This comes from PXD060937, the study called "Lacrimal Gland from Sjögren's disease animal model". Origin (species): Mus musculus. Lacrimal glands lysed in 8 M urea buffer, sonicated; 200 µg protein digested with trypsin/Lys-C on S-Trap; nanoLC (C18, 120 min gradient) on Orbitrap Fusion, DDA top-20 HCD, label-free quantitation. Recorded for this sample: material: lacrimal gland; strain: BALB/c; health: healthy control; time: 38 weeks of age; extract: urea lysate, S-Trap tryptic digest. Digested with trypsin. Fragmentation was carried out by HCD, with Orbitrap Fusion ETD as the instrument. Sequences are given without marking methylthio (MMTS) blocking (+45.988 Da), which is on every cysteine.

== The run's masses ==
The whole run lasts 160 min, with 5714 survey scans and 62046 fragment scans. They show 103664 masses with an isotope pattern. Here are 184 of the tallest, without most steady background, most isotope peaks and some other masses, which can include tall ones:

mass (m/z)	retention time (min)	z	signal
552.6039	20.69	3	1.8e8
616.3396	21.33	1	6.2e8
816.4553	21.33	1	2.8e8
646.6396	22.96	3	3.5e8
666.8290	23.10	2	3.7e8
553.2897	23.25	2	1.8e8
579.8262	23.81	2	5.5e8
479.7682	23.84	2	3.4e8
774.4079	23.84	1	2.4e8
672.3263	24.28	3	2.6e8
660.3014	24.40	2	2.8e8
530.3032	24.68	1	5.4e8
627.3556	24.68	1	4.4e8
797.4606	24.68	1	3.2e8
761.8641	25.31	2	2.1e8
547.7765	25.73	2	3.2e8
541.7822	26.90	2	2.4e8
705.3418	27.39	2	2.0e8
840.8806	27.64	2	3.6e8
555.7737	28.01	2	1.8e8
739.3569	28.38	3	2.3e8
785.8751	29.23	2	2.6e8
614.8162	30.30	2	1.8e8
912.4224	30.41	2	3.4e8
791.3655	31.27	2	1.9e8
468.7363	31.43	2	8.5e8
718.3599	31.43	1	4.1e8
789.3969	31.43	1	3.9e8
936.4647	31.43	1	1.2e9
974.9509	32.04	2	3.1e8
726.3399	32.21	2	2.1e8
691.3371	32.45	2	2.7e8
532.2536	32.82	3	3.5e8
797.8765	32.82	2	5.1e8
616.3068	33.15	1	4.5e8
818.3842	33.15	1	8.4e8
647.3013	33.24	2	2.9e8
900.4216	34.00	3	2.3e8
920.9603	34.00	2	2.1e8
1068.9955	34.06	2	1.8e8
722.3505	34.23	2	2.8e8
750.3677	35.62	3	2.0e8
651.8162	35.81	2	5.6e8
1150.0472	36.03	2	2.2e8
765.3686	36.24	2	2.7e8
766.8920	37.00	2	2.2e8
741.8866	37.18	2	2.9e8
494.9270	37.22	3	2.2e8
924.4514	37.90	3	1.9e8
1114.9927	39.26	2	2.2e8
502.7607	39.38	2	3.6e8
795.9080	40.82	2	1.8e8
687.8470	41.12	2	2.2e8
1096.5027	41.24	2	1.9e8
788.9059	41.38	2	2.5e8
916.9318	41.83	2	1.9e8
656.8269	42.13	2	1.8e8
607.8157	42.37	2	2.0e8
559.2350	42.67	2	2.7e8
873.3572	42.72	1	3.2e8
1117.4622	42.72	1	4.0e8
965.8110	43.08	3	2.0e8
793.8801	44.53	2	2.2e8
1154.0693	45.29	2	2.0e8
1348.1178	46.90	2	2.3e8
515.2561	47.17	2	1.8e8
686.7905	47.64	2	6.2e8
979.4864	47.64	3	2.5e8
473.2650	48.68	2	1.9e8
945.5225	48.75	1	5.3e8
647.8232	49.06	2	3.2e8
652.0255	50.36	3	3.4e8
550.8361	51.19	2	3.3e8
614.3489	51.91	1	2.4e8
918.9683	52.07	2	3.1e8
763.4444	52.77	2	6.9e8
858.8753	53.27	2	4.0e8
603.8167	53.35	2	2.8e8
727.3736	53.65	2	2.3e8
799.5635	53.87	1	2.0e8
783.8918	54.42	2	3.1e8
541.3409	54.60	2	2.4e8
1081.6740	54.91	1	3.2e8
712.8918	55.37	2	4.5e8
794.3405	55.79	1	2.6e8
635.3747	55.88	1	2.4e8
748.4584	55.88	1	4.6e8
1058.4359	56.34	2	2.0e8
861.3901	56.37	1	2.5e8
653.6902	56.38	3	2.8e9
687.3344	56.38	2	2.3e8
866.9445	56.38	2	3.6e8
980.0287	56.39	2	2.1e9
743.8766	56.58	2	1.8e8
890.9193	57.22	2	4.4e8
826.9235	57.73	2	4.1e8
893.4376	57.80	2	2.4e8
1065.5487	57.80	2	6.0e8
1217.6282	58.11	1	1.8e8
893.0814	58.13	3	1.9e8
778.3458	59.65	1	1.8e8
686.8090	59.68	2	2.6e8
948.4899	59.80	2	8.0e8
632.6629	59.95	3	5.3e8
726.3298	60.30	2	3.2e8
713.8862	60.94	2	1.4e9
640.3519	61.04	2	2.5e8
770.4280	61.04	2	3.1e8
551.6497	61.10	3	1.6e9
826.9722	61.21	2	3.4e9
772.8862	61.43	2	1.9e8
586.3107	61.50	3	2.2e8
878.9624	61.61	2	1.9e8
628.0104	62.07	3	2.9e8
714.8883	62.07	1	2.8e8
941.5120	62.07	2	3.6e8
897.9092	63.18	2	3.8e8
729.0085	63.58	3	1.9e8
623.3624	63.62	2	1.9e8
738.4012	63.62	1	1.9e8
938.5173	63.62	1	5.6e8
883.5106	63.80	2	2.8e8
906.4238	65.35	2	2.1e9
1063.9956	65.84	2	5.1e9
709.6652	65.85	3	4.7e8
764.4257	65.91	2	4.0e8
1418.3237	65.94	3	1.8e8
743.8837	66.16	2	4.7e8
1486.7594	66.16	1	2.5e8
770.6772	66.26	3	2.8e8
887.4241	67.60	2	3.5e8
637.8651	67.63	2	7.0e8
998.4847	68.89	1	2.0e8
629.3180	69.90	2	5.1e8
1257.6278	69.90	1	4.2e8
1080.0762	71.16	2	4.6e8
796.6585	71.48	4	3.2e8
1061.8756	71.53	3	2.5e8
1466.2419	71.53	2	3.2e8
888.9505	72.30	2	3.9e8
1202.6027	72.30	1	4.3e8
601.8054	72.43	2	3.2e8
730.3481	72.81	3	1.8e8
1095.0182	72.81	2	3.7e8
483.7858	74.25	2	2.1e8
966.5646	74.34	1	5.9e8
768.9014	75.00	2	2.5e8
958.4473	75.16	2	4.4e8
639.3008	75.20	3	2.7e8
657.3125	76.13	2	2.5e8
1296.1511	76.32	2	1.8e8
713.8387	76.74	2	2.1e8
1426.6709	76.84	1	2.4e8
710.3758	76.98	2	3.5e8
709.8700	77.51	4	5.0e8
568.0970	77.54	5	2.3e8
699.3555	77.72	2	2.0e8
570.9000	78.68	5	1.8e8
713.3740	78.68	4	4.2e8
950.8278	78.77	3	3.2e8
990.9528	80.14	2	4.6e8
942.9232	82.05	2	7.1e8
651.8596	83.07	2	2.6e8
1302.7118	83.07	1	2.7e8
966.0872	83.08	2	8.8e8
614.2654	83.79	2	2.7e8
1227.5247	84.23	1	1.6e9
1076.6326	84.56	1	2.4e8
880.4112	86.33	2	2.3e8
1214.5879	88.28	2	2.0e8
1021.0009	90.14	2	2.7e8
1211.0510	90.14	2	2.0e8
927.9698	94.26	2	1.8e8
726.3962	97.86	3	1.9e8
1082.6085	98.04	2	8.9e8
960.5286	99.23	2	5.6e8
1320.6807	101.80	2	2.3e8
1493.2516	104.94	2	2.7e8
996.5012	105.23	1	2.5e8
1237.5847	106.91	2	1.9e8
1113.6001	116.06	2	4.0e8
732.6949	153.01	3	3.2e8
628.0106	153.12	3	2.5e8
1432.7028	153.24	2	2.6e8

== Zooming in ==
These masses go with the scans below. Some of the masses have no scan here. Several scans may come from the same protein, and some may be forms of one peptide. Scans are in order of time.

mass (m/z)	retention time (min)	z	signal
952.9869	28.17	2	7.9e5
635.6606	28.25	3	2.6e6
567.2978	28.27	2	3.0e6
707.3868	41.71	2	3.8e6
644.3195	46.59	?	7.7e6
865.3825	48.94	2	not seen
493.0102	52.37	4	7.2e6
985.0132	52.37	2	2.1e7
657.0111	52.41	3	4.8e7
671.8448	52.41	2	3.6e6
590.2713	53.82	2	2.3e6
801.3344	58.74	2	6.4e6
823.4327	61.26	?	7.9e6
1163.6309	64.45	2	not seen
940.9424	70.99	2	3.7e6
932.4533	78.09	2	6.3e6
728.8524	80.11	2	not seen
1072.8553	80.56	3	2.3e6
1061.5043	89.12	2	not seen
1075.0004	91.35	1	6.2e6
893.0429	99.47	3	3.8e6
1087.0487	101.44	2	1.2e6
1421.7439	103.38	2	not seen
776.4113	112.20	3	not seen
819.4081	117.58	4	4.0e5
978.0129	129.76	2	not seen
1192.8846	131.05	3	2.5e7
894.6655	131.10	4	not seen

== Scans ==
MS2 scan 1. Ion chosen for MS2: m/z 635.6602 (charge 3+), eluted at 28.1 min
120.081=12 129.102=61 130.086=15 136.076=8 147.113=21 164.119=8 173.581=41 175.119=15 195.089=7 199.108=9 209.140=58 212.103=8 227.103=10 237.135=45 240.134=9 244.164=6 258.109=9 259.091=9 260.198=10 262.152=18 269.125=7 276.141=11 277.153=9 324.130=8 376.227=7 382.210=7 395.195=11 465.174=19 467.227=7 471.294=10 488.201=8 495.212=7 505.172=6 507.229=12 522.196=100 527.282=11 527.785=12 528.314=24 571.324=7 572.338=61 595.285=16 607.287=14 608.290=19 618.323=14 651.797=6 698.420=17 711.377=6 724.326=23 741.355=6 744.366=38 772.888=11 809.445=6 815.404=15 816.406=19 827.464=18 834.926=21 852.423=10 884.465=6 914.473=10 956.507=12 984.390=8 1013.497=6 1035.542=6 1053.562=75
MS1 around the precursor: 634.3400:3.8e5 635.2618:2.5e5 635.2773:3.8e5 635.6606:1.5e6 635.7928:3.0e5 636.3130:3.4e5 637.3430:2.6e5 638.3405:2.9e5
Candidate sequences:
1) HVTEQEKPEEGLGPNIK [near certain, 99%]
Matched peaks:
y1-H2O: 129.102
y1-NH3: 130.086
y1: 147.113
a2: 209.140
b2: 237.135
y2: 260.198
internal GPN: 269.125
internal LGPN: 382.210
b4: 467.227
y4: 471.294
internal TEQE: 488.201
y10^2: 527.282
y10^2 13C: 527.785
y5: 528.314
b5: 595.285
y7: 698.420
b6: 724.326
y8-H2O: 809.445
y8: 827.464
y15^2: 834.926
b7: 852.423
y16^2: 884.465
y9: 956.507
y10-H2O: 1035.542
y10: 1053.562

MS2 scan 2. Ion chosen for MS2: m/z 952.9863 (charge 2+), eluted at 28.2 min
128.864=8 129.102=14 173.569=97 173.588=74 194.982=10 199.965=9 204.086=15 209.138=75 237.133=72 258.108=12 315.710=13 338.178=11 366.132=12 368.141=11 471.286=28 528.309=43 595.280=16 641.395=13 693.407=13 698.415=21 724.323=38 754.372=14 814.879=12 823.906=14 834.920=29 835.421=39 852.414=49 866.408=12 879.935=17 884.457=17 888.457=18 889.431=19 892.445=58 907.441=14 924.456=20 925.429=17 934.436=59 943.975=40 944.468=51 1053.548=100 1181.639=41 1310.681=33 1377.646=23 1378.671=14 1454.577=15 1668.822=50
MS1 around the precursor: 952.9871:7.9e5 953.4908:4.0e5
Same neutral mass as scan 1, at another charge and at about the same time. The peaks in common include that scan's b6, b7, y4, y5, y7, y10, y15^2 and y16^2.
Candidate sequences:
1) HVTEQEKPEEGLGPNIK [near certain, 99%]
Matched peaks:
y1-H2O: 129.102
a2: 209.138
b2: 237.133
internal EQ: 258.108
b3: 338.178
y4: 471.286
y5: 528.309
b5: 595.280
y6: 641.395
y7: 698.415
b6: 724.323
b15-NH3^2: 814.879
y15^2: 834.920
y15^2 13C: 835.421
b7: 852.414
b16^2: 879.935
y16^2: 884.457
p-H2O^2: 943.975
p-NH3^2: 944.468
y10: 1053.548
y11: 1181.639
y12: 1310.681
b12: 1377.646
y15: 1668.822

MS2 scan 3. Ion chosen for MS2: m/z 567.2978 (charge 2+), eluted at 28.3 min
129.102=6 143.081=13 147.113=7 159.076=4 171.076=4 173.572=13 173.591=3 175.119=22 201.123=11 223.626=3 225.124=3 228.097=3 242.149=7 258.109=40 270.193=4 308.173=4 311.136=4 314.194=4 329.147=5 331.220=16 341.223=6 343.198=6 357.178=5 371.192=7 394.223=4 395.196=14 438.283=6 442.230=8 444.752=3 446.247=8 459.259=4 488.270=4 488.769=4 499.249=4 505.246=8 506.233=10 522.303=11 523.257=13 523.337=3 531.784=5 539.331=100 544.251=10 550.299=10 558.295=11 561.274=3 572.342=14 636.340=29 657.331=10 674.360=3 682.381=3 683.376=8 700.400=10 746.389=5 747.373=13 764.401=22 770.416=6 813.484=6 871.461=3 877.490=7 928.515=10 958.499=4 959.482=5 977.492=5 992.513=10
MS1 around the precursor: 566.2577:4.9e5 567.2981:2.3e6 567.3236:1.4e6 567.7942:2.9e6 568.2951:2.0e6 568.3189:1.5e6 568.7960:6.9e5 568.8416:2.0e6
Candidate sequences:
1) ASSTLLDDRR [near certain, 99%]
Matched peaks:
b2: 159.076
y1: 175.119
b3-H2O: 228.097
y2-NH3: 314.194
b4-H2O: 329.147
y2: 331.220
y6^2: 394.223
b5-H2O: 442.230
y7^2: 444.752
y3: 446.247
y8^2: 488.270
y8^2 13C: 488.769
y9^2: 531.784
y4-NH3: 544.251
p-H2O^2: 558.295
y4: 561.274
y5-NH3: 657.331
y5: 674.360
y6-NH3: 770.416
y7-NH3: 871.461
y8-NH3: 958.499
b9: 959.482

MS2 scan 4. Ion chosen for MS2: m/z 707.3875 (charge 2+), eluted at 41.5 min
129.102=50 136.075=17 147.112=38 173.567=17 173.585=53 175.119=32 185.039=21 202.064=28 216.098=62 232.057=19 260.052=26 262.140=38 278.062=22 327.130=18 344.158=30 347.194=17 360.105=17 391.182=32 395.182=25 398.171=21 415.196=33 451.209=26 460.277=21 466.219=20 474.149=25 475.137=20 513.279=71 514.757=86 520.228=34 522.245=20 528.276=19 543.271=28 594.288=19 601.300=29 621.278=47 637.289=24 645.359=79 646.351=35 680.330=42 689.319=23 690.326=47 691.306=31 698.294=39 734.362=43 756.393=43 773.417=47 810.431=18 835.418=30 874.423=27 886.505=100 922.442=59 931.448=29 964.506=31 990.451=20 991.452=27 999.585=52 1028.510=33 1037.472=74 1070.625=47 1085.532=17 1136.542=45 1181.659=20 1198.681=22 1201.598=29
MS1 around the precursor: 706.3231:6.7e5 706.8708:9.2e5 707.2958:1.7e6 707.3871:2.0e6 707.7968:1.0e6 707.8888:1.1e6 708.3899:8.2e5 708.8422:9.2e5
Candidate sequences:
1) SQQALLQGQLAEK [near certain, 99%]
Matched peaks:
y1-H2O: 129.102
y1: 147.112
b2: 216.098
b3-NH3: 327.130
b3: 344.158
y3: 347.194
b4-NH3: 398.171
b4: 415.196
y4: 460.277
b5: 528.276
y6: 645.359
y7-NH3: 756.393
y7: 773.417
y8: 886.505
y9: 999.585
y10: 1070.625
y11-NH3: 1181.659
y11: 1198.681
Probable co-eluting peptide: QCVDSTLTEEDK (2+, m/z 707.30): y2 262.140, b2 278.062, y3 391.182, y4 520.228, y5 621.278, y6 734.362, y8 922.442, y9 1037.472, y10 1136.542

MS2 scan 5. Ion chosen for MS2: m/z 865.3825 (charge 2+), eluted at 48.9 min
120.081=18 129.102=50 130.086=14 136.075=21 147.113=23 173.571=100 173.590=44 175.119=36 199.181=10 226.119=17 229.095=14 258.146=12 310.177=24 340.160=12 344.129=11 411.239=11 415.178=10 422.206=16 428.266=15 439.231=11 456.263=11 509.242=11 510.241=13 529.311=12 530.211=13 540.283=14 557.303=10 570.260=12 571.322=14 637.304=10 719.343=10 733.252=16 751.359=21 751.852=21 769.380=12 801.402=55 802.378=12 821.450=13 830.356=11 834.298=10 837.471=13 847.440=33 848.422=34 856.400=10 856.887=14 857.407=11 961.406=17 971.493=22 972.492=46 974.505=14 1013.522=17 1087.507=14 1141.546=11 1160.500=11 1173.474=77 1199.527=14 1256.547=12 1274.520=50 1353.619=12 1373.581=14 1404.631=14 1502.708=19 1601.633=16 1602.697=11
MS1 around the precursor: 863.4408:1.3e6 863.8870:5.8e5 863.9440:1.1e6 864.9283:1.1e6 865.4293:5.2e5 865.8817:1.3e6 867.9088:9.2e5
Candidate sequences:
1) KNNVTPDMMEEMYK [near certain, 99%]
Matched peaks:
y1-H2O: 129.102
y1-NH3: 130.086
Imm-Y: 136.075
y1: 147.113
b2-NH3: 226.119
y2: 310.177
b3-NH3: 340.160
internal PDM: 344.129
a4: 428.266
b4-NH3: 439.231
b4: 456.263
a5: 529.311
b5-NH3: 540.283
b5: 557.303
y4: 570.260
internal PDMMEE: 733.252
b7-H2O: 751.359
b7: 769.380
y6: 830.356
b10: 1160.500
y9: 1173.474
y10: 1274.520
y11: 1373.581
y13: 1601.633

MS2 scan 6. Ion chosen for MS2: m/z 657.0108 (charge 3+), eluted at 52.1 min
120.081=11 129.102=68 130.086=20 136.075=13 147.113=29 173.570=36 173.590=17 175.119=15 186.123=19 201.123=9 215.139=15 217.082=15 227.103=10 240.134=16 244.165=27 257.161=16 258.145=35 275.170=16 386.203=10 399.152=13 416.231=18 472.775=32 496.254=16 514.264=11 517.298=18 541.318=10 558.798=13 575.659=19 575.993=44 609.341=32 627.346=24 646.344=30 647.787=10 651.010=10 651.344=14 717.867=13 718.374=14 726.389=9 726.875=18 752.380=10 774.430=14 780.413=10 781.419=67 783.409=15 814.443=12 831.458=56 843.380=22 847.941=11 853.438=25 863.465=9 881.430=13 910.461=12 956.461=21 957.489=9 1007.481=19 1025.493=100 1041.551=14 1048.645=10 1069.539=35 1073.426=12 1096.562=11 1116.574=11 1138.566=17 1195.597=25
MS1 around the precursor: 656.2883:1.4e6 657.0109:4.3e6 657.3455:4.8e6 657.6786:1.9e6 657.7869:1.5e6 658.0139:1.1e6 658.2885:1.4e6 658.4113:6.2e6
Candidate sequences:
1) EDLRLPEGDLGKEIEQK [near certain, 99%]
Matched peaks:
y1-H2O: 129.102
y1-NH3: 130.086
y1: 147.113
internal GK: 186.123
a2: 217.082
internal PE: 227.103
y2-H2O: 257.161
y2-NH3: 258.145
y2: 275.170
y3-H2O: 386.203
internal PEGD: 399.152
y7^2: 416.231
y8^2: 472.775
b4-H2O: 496.254
b4: 514.264
y4: 517.298
y10^2: 558.798
y15^3: 575.659
b5-H2O: 609.341
b5: 627.346
y5: 646.344
p-H2O^3: 651.010
p-NH3^3: 651.344
b13-H2O^2: 717.867
b13-H2O^2 13C: 718.374
b13^2: 726.875
y6: 774.430
b14^2: 783.409
y7-NH3: 814.443
y7: 831.458
b15^2: 847.941
b7: 853.438
b8: 910.461
b9-H2O: 1007.481
b9: 1025.493
y9-H2O: 1041.551
y10: 1116.574
b10: 1138.566
b11: 1195.597

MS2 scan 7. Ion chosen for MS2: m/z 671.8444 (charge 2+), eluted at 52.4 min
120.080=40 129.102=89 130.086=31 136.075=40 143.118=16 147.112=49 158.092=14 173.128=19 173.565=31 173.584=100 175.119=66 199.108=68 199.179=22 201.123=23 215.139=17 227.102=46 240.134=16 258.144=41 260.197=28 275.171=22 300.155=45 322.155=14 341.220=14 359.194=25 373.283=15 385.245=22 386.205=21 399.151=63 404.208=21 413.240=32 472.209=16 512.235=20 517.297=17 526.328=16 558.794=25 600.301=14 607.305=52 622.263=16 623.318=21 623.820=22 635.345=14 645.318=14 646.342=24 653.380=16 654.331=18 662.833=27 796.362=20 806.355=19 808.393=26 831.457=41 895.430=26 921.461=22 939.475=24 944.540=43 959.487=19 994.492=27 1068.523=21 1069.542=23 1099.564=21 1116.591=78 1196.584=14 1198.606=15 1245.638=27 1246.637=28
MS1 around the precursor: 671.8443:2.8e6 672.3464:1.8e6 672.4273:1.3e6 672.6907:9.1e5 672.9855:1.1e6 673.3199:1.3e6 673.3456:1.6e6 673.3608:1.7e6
Relative to scan 6, this peptide measures about 626.34 Da lighter. The two peak together, so the shorter may have broken off the longer in the ion source. Shared peaks include that scan's y1, y2, y4, y5, y7, y10 and y10^2. Shifted by that mass: scan 6's b7 to 227.102 (b2 here), b9 to 399.151 (b4 here), b10 to 512.235 (b5 here).
Candidate sequences:
1) PEGDLGKEIEQK [near certain, 99%]
Matched peaks:
y1-H2O: 129.102
y1-NH3: 130.086
y1: 147.112
a2: 199.108
b2: 227.102
y2-NH3: 258.144
y2: 275.171
y3-H2O: 386.205
b4: 399.151
y3: 404.208
b5: 512.235
y4: 517.297
y10^2: 558.794
y11^2: 623.318
y11^2 13C: 623.820
y5: 646.342
p-H2O^2: 662.833
b8-H2O: 808.393
y7: 831.457
b9-H2O: 921.461
b9: 939.475
y8: 944.540
b10: 1068.523
y10-NH3: 1099.564
y10: 1116.591
b11: 1196.584
y11: 1245.638
y11 13C: 1246.637

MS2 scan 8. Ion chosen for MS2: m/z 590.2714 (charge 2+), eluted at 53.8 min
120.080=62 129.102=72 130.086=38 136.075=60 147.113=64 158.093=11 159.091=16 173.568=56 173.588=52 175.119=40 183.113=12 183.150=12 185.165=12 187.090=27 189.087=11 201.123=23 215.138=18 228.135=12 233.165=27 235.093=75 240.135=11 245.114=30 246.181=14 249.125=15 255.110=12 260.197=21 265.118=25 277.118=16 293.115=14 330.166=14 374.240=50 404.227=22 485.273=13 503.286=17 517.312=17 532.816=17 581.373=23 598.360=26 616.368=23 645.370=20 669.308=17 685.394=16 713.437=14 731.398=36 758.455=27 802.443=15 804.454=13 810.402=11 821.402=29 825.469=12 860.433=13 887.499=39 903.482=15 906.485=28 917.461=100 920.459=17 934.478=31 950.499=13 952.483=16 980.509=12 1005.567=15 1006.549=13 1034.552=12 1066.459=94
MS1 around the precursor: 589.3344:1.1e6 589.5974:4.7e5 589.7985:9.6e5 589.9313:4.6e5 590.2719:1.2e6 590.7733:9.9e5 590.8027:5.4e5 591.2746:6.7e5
Candidate sequences:
1) ICGEDLEGAVK [near certain, 99%]
Matched peaks:
y1-H2O: 129.102
y1-NH3: 130.086
y1: 147.113
internal GAV: 228.135
a2: 235.093
y2: 246.181
y4: 374.240
y5-H2O: 485.273
y5: 503.286
y6-H2O: 598.360
y6: 616.368
y7: 731.398
y8: 860.433
y9: 917.461
y10: 1066.459

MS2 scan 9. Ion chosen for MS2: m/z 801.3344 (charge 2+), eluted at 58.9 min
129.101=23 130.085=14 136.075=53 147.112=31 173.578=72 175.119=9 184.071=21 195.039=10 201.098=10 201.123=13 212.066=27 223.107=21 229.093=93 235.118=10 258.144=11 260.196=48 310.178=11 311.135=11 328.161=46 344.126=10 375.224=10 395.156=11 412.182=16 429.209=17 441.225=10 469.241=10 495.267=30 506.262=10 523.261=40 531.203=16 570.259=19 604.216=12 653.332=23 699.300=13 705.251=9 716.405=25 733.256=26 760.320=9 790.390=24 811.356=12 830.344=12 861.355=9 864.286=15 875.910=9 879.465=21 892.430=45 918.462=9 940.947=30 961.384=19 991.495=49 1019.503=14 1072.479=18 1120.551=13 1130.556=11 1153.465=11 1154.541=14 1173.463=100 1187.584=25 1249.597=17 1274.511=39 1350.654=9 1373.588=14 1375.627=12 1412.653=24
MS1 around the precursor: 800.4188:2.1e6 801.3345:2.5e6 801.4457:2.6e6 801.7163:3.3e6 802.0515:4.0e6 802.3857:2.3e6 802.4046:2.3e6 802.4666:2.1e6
Relative to scan 5, the neutral mass is about 128.10 Da lighter. The peaks in common include that scan's y1, y2, y4, y6, y9, y10 and y11. Shifted by that mass: that scan's b4 to 328.161 (b3 here), b5 to 429.209 (b4 here).
Candidate sequences:
1) NNVTPDMMEEMYK [near certain, 99%]
Matched peaks:
y1-H2O: 129.101
y1-NH3: 130.085
Imm-Y: 136.075
y1: 147.112
a2: 201.098
b2-NH3: 212.066
b2: 229.093
y2: 310.178
b3-NH3: 311.135
b3: 328.161
internal PDM: 344.126
b4-NH3: 412.182
b4: 429.209
y4: 570.259
y5: 699.300
internal PDMMEE: 733.256
y6: 830.344
y7: 961.384
y9: 1173.463
y10: 1274.511
y11: 1373.588

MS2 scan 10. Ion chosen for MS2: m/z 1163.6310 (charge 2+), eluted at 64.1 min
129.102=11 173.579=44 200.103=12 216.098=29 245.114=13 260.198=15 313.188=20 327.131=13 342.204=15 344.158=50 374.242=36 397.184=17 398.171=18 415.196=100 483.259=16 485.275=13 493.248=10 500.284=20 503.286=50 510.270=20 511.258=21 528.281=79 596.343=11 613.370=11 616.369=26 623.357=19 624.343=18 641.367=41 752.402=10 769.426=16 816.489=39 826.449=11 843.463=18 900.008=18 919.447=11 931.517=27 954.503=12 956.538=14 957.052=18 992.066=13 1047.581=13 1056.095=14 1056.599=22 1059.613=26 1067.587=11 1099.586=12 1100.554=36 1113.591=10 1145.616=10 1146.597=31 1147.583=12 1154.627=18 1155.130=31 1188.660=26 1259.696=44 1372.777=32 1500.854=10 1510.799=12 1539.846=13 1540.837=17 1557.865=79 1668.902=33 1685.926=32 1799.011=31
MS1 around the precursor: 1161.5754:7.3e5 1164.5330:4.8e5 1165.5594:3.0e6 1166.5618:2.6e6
Compared with scan 4, the neutral mass is about 912.49 Da heavier. Shared peaks include that scan's b2, b3, b4 and b5. Moved by the same mass: scan 4's y1 to 1059.613 (y9 here), y3 to 1259.696 (y11 here), y4 to 1372.777 (y12 here), y6 to 1557.865 (y14 here), y7 to 1685.926 (y15 here).
Candidate sequences:
1) SQQALLQGQLAEKDSLIENLK [near certain, 99%]
Matched peaks:
y1-H2O: 129.102
internal QA: 200.103
b2: 216.098
y2: 260.198
internal QAL: 313.188
b3-NH3: 327.131
b3: 344.158
y3: 374.242
b4-H2O: 397.184
b4-NH3: 398.171
b4: 415.196
y4-H2O: 485.275
a5: 500.284
y4: 503.286
b5-H2O: 510.270
b5-NH3: 511.258
b5: 528.281
a6: 613.370
y5: 616.369
b6-H2O: 623.357
b6-NH3: 624.343
b6: 641.367
b7-NH3: 752.402
b7: 769.426
y7: 816.489
b8: 826.449
y15^2: 843.463
y16^2: 900.008
y8: 931.517
b9: 954.503
y17^2: 956.538
y18^2: 992.066
y19-NH3^2: 1047.581
y19^2: 1056.095
y19^2 13C: 1056.599
y9: 1059.613
b10: 1067.587
p-H2O^2: 1154.627
p-NH3^2: 1155.130
y10: 1188.660
y11: 1259.696
y12: 1372.777
y13: 1500.854
b14: 1510.799
y14-H2O: 1539.846
y14-NH3: 1540.837
y14: 1557.865
y15-NH3: 1668.902
y15: 1685.926
y16: 1799.011

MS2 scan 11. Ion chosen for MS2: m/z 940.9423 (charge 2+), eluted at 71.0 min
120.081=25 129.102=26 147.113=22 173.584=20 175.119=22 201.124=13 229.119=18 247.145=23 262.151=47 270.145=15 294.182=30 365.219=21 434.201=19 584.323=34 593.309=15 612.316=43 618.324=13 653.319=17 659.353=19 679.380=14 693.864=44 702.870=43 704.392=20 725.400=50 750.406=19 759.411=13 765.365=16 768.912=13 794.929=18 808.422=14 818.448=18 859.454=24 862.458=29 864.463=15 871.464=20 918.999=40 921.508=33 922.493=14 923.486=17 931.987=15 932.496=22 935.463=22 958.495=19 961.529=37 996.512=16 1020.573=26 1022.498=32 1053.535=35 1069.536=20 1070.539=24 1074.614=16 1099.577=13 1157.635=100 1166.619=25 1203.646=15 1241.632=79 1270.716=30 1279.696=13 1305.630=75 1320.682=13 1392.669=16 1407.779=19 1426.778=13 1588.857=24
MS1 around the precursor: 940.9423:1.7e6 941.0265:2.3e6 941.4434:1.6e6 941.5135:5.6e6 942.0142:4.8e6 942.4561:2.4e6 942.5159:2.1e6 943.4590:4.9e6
Candidate sequences:
1) SSLNSSPWSGLM(ox)ALGN(deam)SR [near certain, 98%]
Matched peaks:
y1: 175.119
y2: 262.151
b3-H2O: 270.145
y4: 434.201
y6: 618.324
y12^2: 653.319
y7: 765.365
y9-CH4SO: 871.464
y9: 935.463
y10-CH4SO: 958.495
y10: 1022.498
y12-CH4SO: 1241.632
y12: 1305.630
y13: 1392.669

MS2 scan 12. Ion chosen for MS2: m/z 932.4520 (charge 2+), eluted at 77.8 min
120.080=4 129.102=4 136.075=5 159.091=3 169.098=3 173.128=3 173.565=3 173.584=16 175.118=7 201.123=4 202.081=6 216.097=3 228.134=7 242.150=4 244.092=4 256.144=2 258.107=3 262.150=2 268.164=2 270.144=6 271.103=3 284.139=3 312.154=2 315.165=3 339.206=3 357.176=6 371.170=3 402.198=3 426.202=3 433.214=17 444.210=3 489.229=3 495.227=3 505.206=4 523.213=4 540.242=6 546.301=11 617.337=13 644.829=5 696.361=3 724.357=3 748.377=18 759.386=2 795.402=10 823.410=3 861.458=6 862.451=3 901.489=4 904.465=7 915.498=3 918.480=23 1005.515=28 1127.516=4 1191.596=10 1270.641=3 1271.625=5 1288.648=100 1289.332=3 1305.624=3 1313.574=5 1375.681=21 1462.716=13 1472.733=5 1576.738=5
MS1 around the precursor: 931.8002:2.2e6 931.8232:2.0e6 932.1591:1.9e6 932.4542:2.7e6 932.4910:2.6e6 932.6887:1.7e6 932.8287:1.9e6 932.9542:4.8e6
Against scan 11, this peptide measures about 16.98 Da lighter. The peaks in common include scan 11's y1 and y2. Moved by the same mass, divided by the ion's charge: that scan's y7 to 748.377, y9 to 918.480, y10 to 1005.515, y12 to 1288.648, y12^2 to 644.829.
Candidate sequences:
1) SSLNSSPWSGLMALGNSR [near certain, 99%]
Matched peaks:
Imm-W: 159.091
internal SL-CO: 173.128
y1: 175.118
internal SL: 201.123
internal NS: 202.081
internal LN: 228.134
internal ALG: 242.150
internal PW-CO: 256.144
y2: 262.150
b3-H2O: 270.144
internal PW: 284.139
internal SLN: 315.165
internal SPW: 371.170
b4: 402.198
y4: 433.214
b5: 489.229
y5: 546.301
y6: 617.337
y12^2: 644.829
y7: 748.377
y8: 861.458
y9: 918.480
y10: 1005.515
y11: 1191.596
y12-H2O: 1270.641
y12-NH3: 1271.625
y12: 1288.648
y13: 1375.681
y14: 1462.716
y15: 1576.738

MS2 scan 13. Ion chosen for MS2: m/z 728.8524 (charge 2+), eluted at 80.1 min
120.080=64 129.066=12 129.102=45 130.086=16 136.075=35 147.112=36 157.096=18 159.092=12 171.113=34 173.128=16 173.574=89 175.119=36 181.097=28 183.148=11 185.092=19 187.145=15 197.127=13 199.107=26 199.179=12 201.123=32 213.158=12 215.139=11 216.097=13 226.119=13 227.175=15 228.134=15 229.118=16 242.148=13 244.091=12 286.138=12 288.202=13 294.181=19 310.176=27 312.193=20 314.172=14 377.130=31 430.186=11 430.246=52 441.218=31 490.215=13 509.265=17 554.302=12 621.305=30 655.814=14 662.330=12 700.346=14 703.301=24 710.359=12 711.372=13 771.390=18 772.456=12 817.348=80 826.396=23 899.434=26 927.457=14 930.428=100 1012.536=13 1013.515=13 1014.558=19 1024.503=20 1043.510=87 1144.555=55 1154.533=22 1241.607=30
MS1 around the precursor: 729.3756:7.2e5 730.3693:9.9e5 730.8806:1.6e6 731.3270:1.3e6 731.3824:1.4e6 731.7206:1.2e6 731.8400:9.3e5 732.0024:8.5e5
Candidate sequences:
1) AGSPTLLNCLMYK [near certain, 99%]
Matched peaks:
b2: 129.066
y1-H2O: 129.102
y1-NH3: 130.086
Imm-Y: 136.075
y1: 147.112
b3: 216.097
internal SPT: 286.138
internal PTL-H2O: 294.181
y2: 310.176
internal PTL: 312.193
internal LNC: 377.130
y3: 441.218
internal LLNC: 490.215
b6-H2O: 509.265
y4: 554.302
y10^2: 621.305
y11-H2O^2: 655.814
y5: 703.301
y6: 817.348
y7: 930.428
y8: 1043.510
y9: 1144.555
y10: 1241.607

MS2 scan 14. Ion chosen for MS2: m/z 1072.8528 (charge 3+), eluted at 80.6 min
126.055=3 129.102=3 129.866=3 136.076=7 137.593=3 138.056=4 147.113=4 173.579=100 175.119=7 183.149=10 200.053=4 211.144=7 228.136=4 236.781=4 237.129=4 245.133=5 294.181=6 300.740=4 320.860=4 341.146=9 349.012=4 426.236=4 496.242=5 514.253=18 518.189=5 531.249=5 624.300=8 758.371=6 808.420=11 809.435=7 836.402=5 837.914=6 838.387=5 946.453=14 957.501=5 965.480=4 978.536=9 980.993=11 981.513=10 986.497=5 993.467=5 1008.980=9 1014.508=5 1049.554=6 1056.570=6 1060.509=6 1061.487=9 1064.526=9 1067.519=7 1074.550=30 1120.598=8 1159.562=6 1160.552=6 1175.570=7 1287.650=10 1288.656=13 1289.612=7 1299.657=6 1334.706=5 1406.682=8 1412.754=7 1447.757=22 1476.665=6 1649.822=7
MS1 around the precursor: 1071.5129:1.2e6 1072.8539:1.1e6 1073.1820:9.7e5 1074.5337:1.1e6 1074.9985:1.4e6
Candidate sequences:
1) MQHLNPDPQLIPDQITTDVNPECLVSPR [very likely, 90%]
Matched peaks:
y1: 175.119
b9^2: 531.249
b5: 624.300
y8: 946.453
y26^3: 986.497
y9: 1060.509
b9: 1061.487
y10: 1159.562
b21-H2O^2: 1175.570
b11: 1287.650
b11 13C: 1288.656
y13: 1476.665

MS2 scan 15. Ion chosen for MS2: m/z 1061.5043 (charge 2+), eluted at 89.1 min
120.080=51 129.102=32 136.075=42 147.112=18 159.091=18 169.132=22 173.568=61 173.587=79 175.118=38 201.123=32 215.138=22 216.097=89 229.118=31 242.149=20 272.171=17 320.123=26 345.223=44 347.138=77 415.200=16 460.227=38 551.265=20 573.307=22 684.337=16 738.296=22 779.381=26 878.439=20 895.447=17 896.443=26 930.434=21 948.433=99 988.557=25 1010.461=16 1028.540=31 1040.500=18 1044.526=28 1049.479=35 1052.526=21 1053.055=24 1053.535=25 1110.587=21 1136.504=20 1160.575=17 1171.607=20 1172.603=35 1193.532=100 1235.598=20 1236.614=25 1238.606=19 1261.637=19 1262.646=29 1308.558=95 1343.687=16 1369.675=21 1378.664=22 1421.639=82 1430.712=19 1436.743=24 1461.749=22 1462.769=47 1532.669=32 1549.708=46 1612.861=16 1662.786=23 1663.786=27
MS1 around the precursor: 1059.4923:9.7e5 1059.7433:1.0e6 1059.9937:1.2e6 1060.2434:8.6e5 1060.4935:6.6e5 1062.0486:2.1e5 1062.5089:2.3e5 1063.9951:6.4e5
Candidate sequences:
1) TNMLLQLDGSTPICEDIGR [near certain, 99%]
Matched peaks:
y1: 175.118
internal LD-CO: 201.123
b2: 216.097
internal LD: 229.118
internal LQ: 242.149
y3: 345.223
b3: 347.138
b4: 460.227
b5: 573.307
b6-NH3: 684.337
y6: 738.296
y8-H2O: 930.434
y8: 948.433
y9: 1049.479
y10: 1136.504
y11: 1193.532
y12: 1308.558
y13: 1421.639
y14-NH3: 1532.669
y14: 1549.708
b15: 1662.786
b15 13C: 1663.786

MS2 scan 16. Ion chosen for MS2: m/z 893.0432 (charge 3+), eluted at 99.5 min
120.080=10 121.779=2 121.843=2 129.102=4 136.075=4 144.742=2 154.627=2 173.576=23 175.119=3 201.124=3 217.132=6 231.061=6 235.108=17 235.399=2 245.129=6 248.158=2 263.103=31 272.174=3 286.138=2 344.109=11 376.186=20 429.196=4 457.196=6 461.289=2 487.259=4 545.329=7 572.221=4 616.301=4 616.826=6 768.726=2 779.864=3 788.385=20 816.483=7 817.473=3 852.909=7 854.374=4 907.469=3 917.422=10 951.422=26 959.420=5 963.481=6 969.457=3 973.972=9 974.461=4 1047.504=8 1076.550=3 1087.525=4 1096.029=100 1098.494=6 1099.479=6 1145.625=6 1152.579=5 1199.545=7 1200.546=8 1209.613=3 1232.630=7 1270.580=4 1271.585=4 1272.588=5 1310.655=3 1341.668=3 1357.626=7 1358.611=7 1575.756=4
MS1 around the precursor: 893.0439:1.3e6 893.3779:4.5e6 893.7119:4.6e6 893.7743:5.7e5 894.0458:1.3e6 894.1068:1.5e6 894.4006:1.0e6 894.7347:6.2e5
Candidate sequences:
1) (ac)-ADDLDFETGDAGASATFPMQCSALR [very likely, 90%]
Matched peaks:
Imm-F: 120.080
y1: 175.119
b3: 344.109
b4: 457.196
b5: 572.221
y7: 854.374
y8: 951.422
y9: 1098.494
y10: 1199.545
y10 13C: 1200.546
y11: 1270.580
y11 13C: 1271.585
y11 13C2: 1272.588
y12: 1357.626

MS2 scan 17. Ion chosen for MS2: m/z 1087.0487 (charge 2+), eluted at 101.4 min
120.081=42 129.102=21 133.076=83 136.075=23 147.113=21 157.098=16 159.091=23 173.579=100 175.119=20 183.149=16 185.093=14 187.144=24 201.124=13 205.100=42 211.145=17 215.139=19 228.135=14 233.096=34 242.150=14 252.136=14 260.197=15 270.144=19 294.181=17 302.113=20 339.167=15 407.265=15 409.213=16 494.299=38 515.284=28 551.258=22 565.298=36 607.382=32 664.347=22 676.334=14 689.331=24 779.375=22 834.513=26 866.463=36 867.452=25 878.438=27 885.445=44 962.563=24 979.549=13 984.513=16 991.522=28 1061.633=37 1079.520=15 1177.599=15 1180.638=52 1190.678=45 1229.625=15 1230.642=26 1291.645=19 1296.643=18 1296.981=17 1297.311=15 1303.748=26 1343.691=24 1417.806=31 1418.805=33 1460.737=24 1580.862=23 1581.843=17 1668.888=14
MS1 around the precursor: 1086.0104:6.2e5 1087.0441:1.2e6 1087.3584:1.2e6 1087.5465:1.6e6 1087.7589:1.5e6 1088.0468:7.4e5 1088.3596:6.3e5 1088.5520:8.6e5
Candidate sequences:
1) TMADSSYNLEVQNILSFLK [near certain, 99%]
Matched peaks:
Imm-F: 120.081
y1-H2O: 129.102
Imm-Y: 136.075
y1: 147.113
a2: 205.100
b2: 233.096
y2: 260.197
y3: 407.265
y4: 494.299
y5: 607.382
y7: 834.513
y8: 962.563
y9: 1061.633
y10: 1190.678
y11: 1303.748
y12: 1417.806
y12 13C: 1418.805
y13: 1580.862

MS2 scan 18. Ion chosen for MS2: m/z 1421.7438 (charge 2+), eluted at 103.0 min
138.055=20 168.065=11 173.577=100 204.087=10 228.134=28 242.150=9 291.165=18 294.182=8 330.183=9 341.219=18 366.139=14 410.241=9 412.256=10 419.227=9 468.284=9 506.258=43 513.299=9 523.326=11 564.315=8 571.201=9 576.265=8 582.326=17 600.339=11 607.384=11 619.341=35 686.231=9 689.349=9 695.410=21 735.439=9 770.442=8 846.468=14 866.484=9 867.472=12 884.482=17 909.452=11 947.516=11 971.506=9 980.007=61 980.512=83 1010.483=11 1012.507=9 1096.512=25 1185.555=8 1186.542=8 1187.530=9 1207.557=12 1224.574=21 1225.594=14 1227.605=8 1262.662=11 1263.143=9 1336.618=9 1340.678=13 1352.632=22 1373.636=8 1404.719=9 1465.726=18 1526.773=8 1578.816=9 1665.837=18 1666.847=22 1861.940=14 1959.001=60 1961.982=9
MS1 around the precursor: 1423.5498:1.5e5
Candidate sequences:
1) VQLATSIGNPPVSLLQQCTNILSQGSK [near certain, 99%]
Matched peaks:
b2: 228.134
internal QL: 242.150
y3: 291.165
internal PPV: 294.182
b3: 341.219
b4: 412.256
y4: 419.227
y5: 506.258
b5: 513.299
b6-H2O: 582.326
b6: 600.339
internal PPVSLL: 607.384
y6: 619.341
b7-H2O: 695.410
b8: 770.442
y8: 846.468
b9-H2O: 866.484
b9: 884.482
y9: 947.516
y18-NH3^2: 971.506
y18^2: 980.007
y18^2 13C: 980.512
y10: 1096.512
y11-NH3: 1207.557
y11: 1224.574
y12: 1352.632
y13: 1465.726
y14: 1578.816
y15: 1665.837
y15 13C: 1666.847
y17: 1861.940
y18: 1959.001

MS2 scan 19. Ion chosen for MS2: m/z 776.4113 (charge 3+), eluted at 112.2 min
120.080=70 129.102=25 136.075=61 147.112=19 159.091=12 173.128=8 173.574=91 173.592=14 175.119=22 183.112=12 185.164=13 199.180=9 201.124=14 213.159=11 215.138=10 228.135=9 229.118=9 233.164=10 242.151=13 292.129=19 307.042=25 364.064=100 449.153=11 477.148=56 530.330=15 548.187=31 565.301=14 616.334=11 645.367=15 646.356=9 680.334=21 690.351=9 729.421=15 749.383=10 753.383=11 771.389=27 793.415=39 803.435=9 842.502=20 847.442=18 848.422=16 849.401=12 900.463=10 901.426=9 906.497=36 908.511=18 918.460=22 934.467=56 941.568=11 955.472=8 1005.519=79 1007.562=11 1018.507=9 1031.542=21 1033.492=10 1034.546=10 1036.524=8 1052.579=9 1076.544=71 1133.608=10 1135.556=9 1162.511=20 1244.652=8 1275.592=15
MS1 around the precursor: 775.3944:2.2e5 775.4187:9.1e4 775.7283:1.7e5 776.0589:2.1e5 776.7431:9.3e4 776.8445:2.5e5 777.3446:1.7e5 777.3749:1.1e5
Candidate sequences:
1) EVKDVAEFLYQVLIDSM(ox)ALK [near certain, 99%]
Matched peaks:
Imm-F: 120.080
y1-H2O: 129.102
Imm-Y: 136.075
y1: 147.112
a2: 201.124
b2: 229.118
y5: 565.301
y6-CH4SO: 616.334
y6: 680.334
b7-H2O: 753.383
b7: 771.389
y7: 793.415
y8-CH4SO: 842.502
b8-NH3: 901.426
y8: 906.497
b8: 918.460
y9-CH4SO: 941.568
b9: 1031.542

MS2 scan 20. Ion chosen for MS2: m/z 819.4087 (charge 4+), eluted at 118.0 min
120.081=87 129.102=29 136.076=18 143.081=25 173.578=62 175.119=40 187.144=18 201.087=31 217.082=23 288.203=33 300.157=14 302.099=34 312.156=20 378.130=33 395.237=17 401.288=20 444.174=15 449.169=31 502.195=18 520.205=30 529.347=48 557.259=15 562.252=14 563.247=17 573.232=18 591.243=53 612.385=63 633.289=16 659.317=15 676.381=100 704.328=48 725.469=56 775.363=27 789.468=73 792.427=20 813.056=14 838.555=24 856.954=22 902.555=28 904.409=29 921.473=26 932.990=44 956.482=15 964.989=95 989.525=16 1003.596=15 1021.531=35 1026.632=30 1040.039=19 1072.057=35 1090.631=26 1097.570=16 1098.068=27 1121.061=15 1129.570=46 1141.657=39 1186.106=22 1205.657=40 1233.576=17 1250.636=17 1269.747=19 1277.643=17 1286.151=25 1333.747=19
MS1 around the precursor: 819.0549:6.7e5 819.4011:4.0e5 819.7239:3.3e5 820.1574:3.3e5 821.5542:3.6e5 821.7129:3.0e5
Candidate sequences:
1) AAFDDAIAELDTLSEESYKDSTLIM(ox)QLLR [near certain, 99%]
Matched peaks:
Imm-F: 120.081
Imm-Y: 136.076
b2: 143.081
y1: 175.119
internal AE: 201.087
internal DT: 217.082
y2: 288.203
internal DAI: 300.157
internal DDA: 302.099
internal FDD: 378.130
y6^2: 395.237
y3: 401.288
internal AFDD: 449.169
b5-H2O: 502.195
b5: 520.205
y4: 529.347
a6: 563.247
b6-H2O: 573.232
b6: 591.243
y5-CH4SO: 612.385
y5: 676.381
b7: 704.328
y6-CH4SO: 725.469
b8: 775.363
y6: 789.468
y13^2: 792.427
y7-CH4SO: 838.555
y14^2: 856.954
y7: 902.555
b9: 904.409
y15^2: 921.473
y16-CH4SO^2: 932.990
y16-NH3^2: 956.482
y16^2: 964.989
y17-CH4SO^2: 989.525
y8: 1003.596
y17^2: 1021.531
y9-CH4SO: 1026.632
y18^2: 1072.057
y9: 1090.631
y19-CH4SO^2: 1097.570
y19-CH4SO^2 13C: 1098.068
y19-NH3^2: 1121.061
y19^2: 1129.570
y10-CH4SO: 1141.657
y20^2: 1186.106
y10: 1205.657
b12: 1233.576
y21^2: 1250.636
y22-NH3^2: 1277.643
y22^2: 1286.151
y11: 1333.747

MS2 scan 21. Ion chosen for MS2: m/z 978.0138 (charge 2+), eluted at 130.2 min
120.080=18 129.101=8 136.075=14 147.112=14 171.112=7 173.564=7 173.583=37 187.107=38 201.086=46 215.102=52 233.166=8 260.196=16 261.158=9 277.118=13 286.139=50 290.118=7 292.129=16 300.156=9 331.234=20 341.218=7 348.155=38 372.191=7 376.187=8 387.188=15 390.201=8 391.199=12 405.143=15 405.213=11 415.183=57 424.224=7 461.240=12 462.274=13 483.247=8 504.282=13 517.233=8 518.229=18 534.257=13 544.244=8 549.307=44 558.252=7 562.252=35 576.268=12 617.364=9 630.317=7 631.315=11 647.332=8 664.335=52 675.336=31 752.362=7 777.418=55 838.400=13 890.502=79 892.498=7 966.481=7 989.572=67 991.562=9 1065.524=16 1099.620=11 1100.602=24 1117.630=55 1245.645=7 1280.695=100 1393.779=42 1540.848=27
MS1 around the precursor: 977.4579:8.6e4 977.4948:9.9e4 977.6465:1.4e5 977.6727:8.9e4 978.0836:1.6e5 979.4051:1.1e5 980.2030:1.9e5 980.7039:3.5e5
Candidate sequences:
1) DVAEFLYQVLIDSMALK [near certain, 99%]
Matched peaks:
Imm-F: 120.080
y1-H2O: 129.101
Imm-Y: 136.075
y1: 147.112
internal VA: 171.112
a2: 187.107
internal AE: 201.086
b2: 215.102
internal FL-CO: 233.166
y2: 260.196
internal FL: 261.158
internal EF: 277.118
b3: 286.139
internal SMA: 290.118
internal YQ: 292.129
internal VAE: 300.156
y3: 331.234
internal QVL: 341.218
internal AEF: 348.155
internal EFL-H2O: 372.191
a4: 387.188
internal EFL: 390.201
internal YQV: 391.199
internal DSMA: 405.143
internal LYQ: 405.213
b4: 415.183
internal FLY: 424.224
internal AEFL: 461.240
y4: 462.274
internal LYQV: 504.282
a5: 534.257
b5-H2O: 544.244
y5: 549.307
b5: 562.252
y6: 664.335
b6: 675.336
y7: 777.418
b7: 838.400
y8: 890.502
y9: 989.572
b9: 1065.524
y10-H2O: 1099.620
y10-NH3: 1100.602
y10: 1117.630
y11: 1280.695
y12: 1393.779
y13: 1540.848

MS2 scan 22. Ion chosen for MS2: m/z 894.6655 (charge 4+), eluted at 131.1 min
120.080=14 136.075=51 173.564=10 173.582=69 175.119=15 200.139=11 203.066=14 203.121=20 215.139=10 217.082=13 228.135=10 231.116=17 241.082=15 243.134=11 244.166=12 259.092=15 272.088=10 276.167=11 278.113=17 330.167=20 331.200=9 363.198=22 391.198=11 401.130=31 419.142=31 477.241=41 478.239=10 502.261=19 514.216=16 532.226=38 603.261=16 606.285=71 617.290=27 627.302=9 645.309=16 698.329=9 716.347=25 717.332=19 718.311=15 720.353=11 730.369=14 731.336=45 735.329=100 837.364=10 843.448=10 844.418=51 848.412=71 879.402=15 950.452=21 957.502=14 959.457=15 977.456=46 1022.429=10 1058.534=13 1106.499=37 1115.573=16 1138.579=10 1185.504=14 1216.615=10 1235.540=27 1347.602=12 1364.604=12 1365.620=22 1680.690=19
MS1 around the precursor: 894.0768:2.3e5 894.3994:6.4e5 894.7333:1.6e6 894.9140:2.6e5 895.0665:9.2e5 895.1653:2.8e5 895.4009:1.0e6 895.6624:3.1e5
Candidate sequences:
1) SDSEIIAYALDTLYNIISNDEEEELEENSTR [near certain, 99%]
Matched peaks:
Imm-Y: 136.075
y1: 175.119
internal NI-CO: 200.139
b2: 203.066
internal TL: 215.139
internal SE: 217.082
internal NI: 228.135
internal EE-H2O: 241.082
internal EI: 243.134
internal EE: 259.092
b3-H2O: 272.088
y2: 276.167
internal YN: 278.113
internal SEI: 330.167
y3: 363.198
internal LYN: 391.198
b4-H2O: 401.130
b4: 419.142
y4: 477.241
b5-H2O: 514.216
b5: 532.226
y5: 606.285
b6-H2O: 627.302
b6: 645.309
b7: 716.347
y6: 735.329
y7: 848.412
b9: 950.452
y8: 977.456
y9: 1106.499
y10: 1235.540
y14: 1680.690

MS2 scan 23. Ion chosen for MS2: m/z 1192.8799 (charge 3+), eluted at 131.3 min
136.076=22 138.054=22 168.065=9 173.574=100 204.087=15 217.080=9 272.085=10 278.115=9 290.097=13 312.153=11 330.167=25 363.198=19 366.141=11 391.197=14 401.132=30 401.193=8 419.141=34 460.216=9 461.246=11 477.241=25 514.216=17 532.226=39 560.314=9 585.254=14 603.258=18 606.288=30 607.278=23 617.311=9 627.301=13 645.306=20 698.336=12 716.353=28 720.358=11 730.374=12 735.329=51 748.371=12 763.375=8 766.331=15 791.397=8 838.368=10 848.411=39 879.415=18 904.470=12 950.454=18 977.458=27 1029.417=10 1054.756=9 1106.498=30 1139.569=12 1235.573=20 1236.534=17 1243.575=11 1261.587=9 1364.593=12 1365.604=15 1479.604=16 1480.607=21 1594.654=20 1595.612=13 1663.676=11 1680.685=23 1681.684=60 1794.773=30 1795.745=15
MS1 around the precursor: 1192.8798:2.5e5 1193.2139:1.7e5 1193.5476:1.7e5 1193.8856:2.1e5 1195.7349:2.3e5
Compared with scan 22, this peptide measures about 0.98 Da heavier. The peaks in common include that scan's b9, y3, y4, y5, y6, y7, y8 and y9. Shifted by that mass: that scan's y14 to 1681.684.
Candidate sequences:
1) SDSEIIAYALDTLYNIISN(deam)DEEEELEENSTR [very likely, 85%]
2) SDSEIIAYALDTLYNIISNDEEEELEENSTR picked at isotope +1 [long shot, 5%]
Matched peaks (best match):
Imm-Y: 136.076
b3-H2O: 272.085
internal YN: 278.115
b3: 290.097
internal SEI-H2O: 312.153
internal SEI: 330.167
y3: 363.198
internal LYN: 391.197
b4-H2O: 401.132
b4: 419.141
y4-NH3: 460.216
y4: 477.241
b5-H2O: 514.216
b5: 532.226
y5: 606.288
b6-H2O: 627.301
b6: 645.306
b7-H2O: 698.336
b7: 716.353
y6: 735.329
y7: 848.411
b8: 879.415
b9: 950.454
y8: 977.458
y9: 1106.498
b12-H2O: 1261.587
y11: 1364.593
y11 13C: 1365.604
y12: 1479.604
y12 13C: 1480.607
y13: 1594.654
y14-H2O: 1663.676
y14: 1681.684
y15: 1794.773

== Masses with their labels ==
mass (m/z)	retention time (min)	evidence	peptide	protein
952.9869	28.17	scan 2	HVTEQEKPEEGLGPNIK	Stt3b
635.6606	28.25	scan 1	HVTEQEKPEEGLGPNIK	Stt3b
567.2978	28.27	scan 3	ASSTLLDDRR	Uso1
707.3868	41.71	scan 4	SQQALLQGQLAEK	Uso1
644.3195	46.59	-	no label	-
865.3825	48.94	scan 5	KNNVTPDMMEEMYK	Rpl5
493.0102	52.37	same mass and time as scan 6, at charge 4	EDLRLPEGDLGKEIEQK	Eif5a
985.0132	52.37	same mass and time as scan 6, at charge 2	EDLRLPEGDLGKEIEQK	Eif5a
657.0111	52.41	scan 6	EDLRLPEGDLGKEIEQK	Eif5a
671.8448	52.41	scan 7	PEGDLGKEIEQK	Eif5a
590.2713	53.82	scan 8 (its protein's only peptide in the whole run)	ICGEDLEGAVK	Elapor1 (rests on one peptide)
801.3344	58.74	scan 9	NNVTPDMMEEMYK	Rpl5
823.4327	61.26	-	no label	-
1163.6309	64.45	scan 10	SQQALLQGQLAEKDSLIENLK	Uso1
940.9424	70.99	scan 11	SSLNSSPWSGLM(ox)ALGN(deam)SR	Stt3b
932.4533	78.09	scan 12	SSLNSSPWSGLMALGNSR	Stt3b
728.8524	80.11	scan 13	AGSPTLLNCLMYK	Stt3b
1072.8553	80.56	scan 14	MQHLNPDPQLIPDQITTDVNPECLVSPR	Fermt2
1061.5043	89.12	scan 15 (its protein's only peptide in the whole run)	TNMLLQLDGSTPICEDIGR	Pmpcb (rests on one peptide)
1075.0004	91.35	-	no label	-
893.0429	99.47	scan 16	(ac)-ADDLDFETGDAGASATFPMQCSALR	Eif5a
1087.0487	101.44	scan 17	TMADSSYNLEVQNILSFLK	Fermt2
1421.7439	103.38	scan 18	VQLATSIGNPPVSLLQQCTNILSQGSK	Uso1
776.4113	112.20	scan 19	EVKDVAEFLYQVLIDSM(ox)ALK	Srprb
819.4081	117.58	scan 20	AAFDDAIAELDTLSEESYKDSTLIM(ox)QLLR	Ywhae
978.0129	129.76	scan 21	DVAEFLYQVLIDSMALK	Srprb
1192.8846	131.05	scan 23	SDSEIIAYALDTLYNIISN(deam)DEEEELEENSTR	Uso1
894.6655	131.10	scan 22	SDSEIIAYALDTLYNIISNDEEEELEENSTR	Uso1

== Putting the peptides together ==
- Scans 1, 2, 11, 12 and 13: 3 peptides of Dolichyl-diphosphooligosaccharide--protein glycosyltransferase subunit STT3B (Stt3b, Q3TDQ1). These scans cover residues 13-30, 517-533 and 704-716 of its 823 residues.
- Scans 3, 4, 10, 18, 22 and 23: 5 peptides of General vesicular transport factor p115 (Uso1, Q9Z1Z0). These scans cover residues 31-40, 74-104, 461-487 and 744-764 of its 959 residues.
- Scans 5 and 9: 2 peptides of Large ribosomal subunit protein uL18 (Rpl5, P47962). These scans cover residues 228-241 of its 297 residues.
- Scans 6, 7 and 16: 3 peptides of Eukaryotic translation initiation factor 5A-1 (Eif5a, P63242). These scans cover residues 2-26 and 110-126 of its 154 residues.
- Scans 14 and 17: 2 peptides of Fermitin family homolog 2 (Fermt2, Q8CIB5). These scans cover residues 479-525 of its 680 residues.
- Scans 19 and 21: 2 peptides of Signal recognition particle receptor subunit beta (Srprb, P47758). These scans cover residues 149-168 of its 269 residues.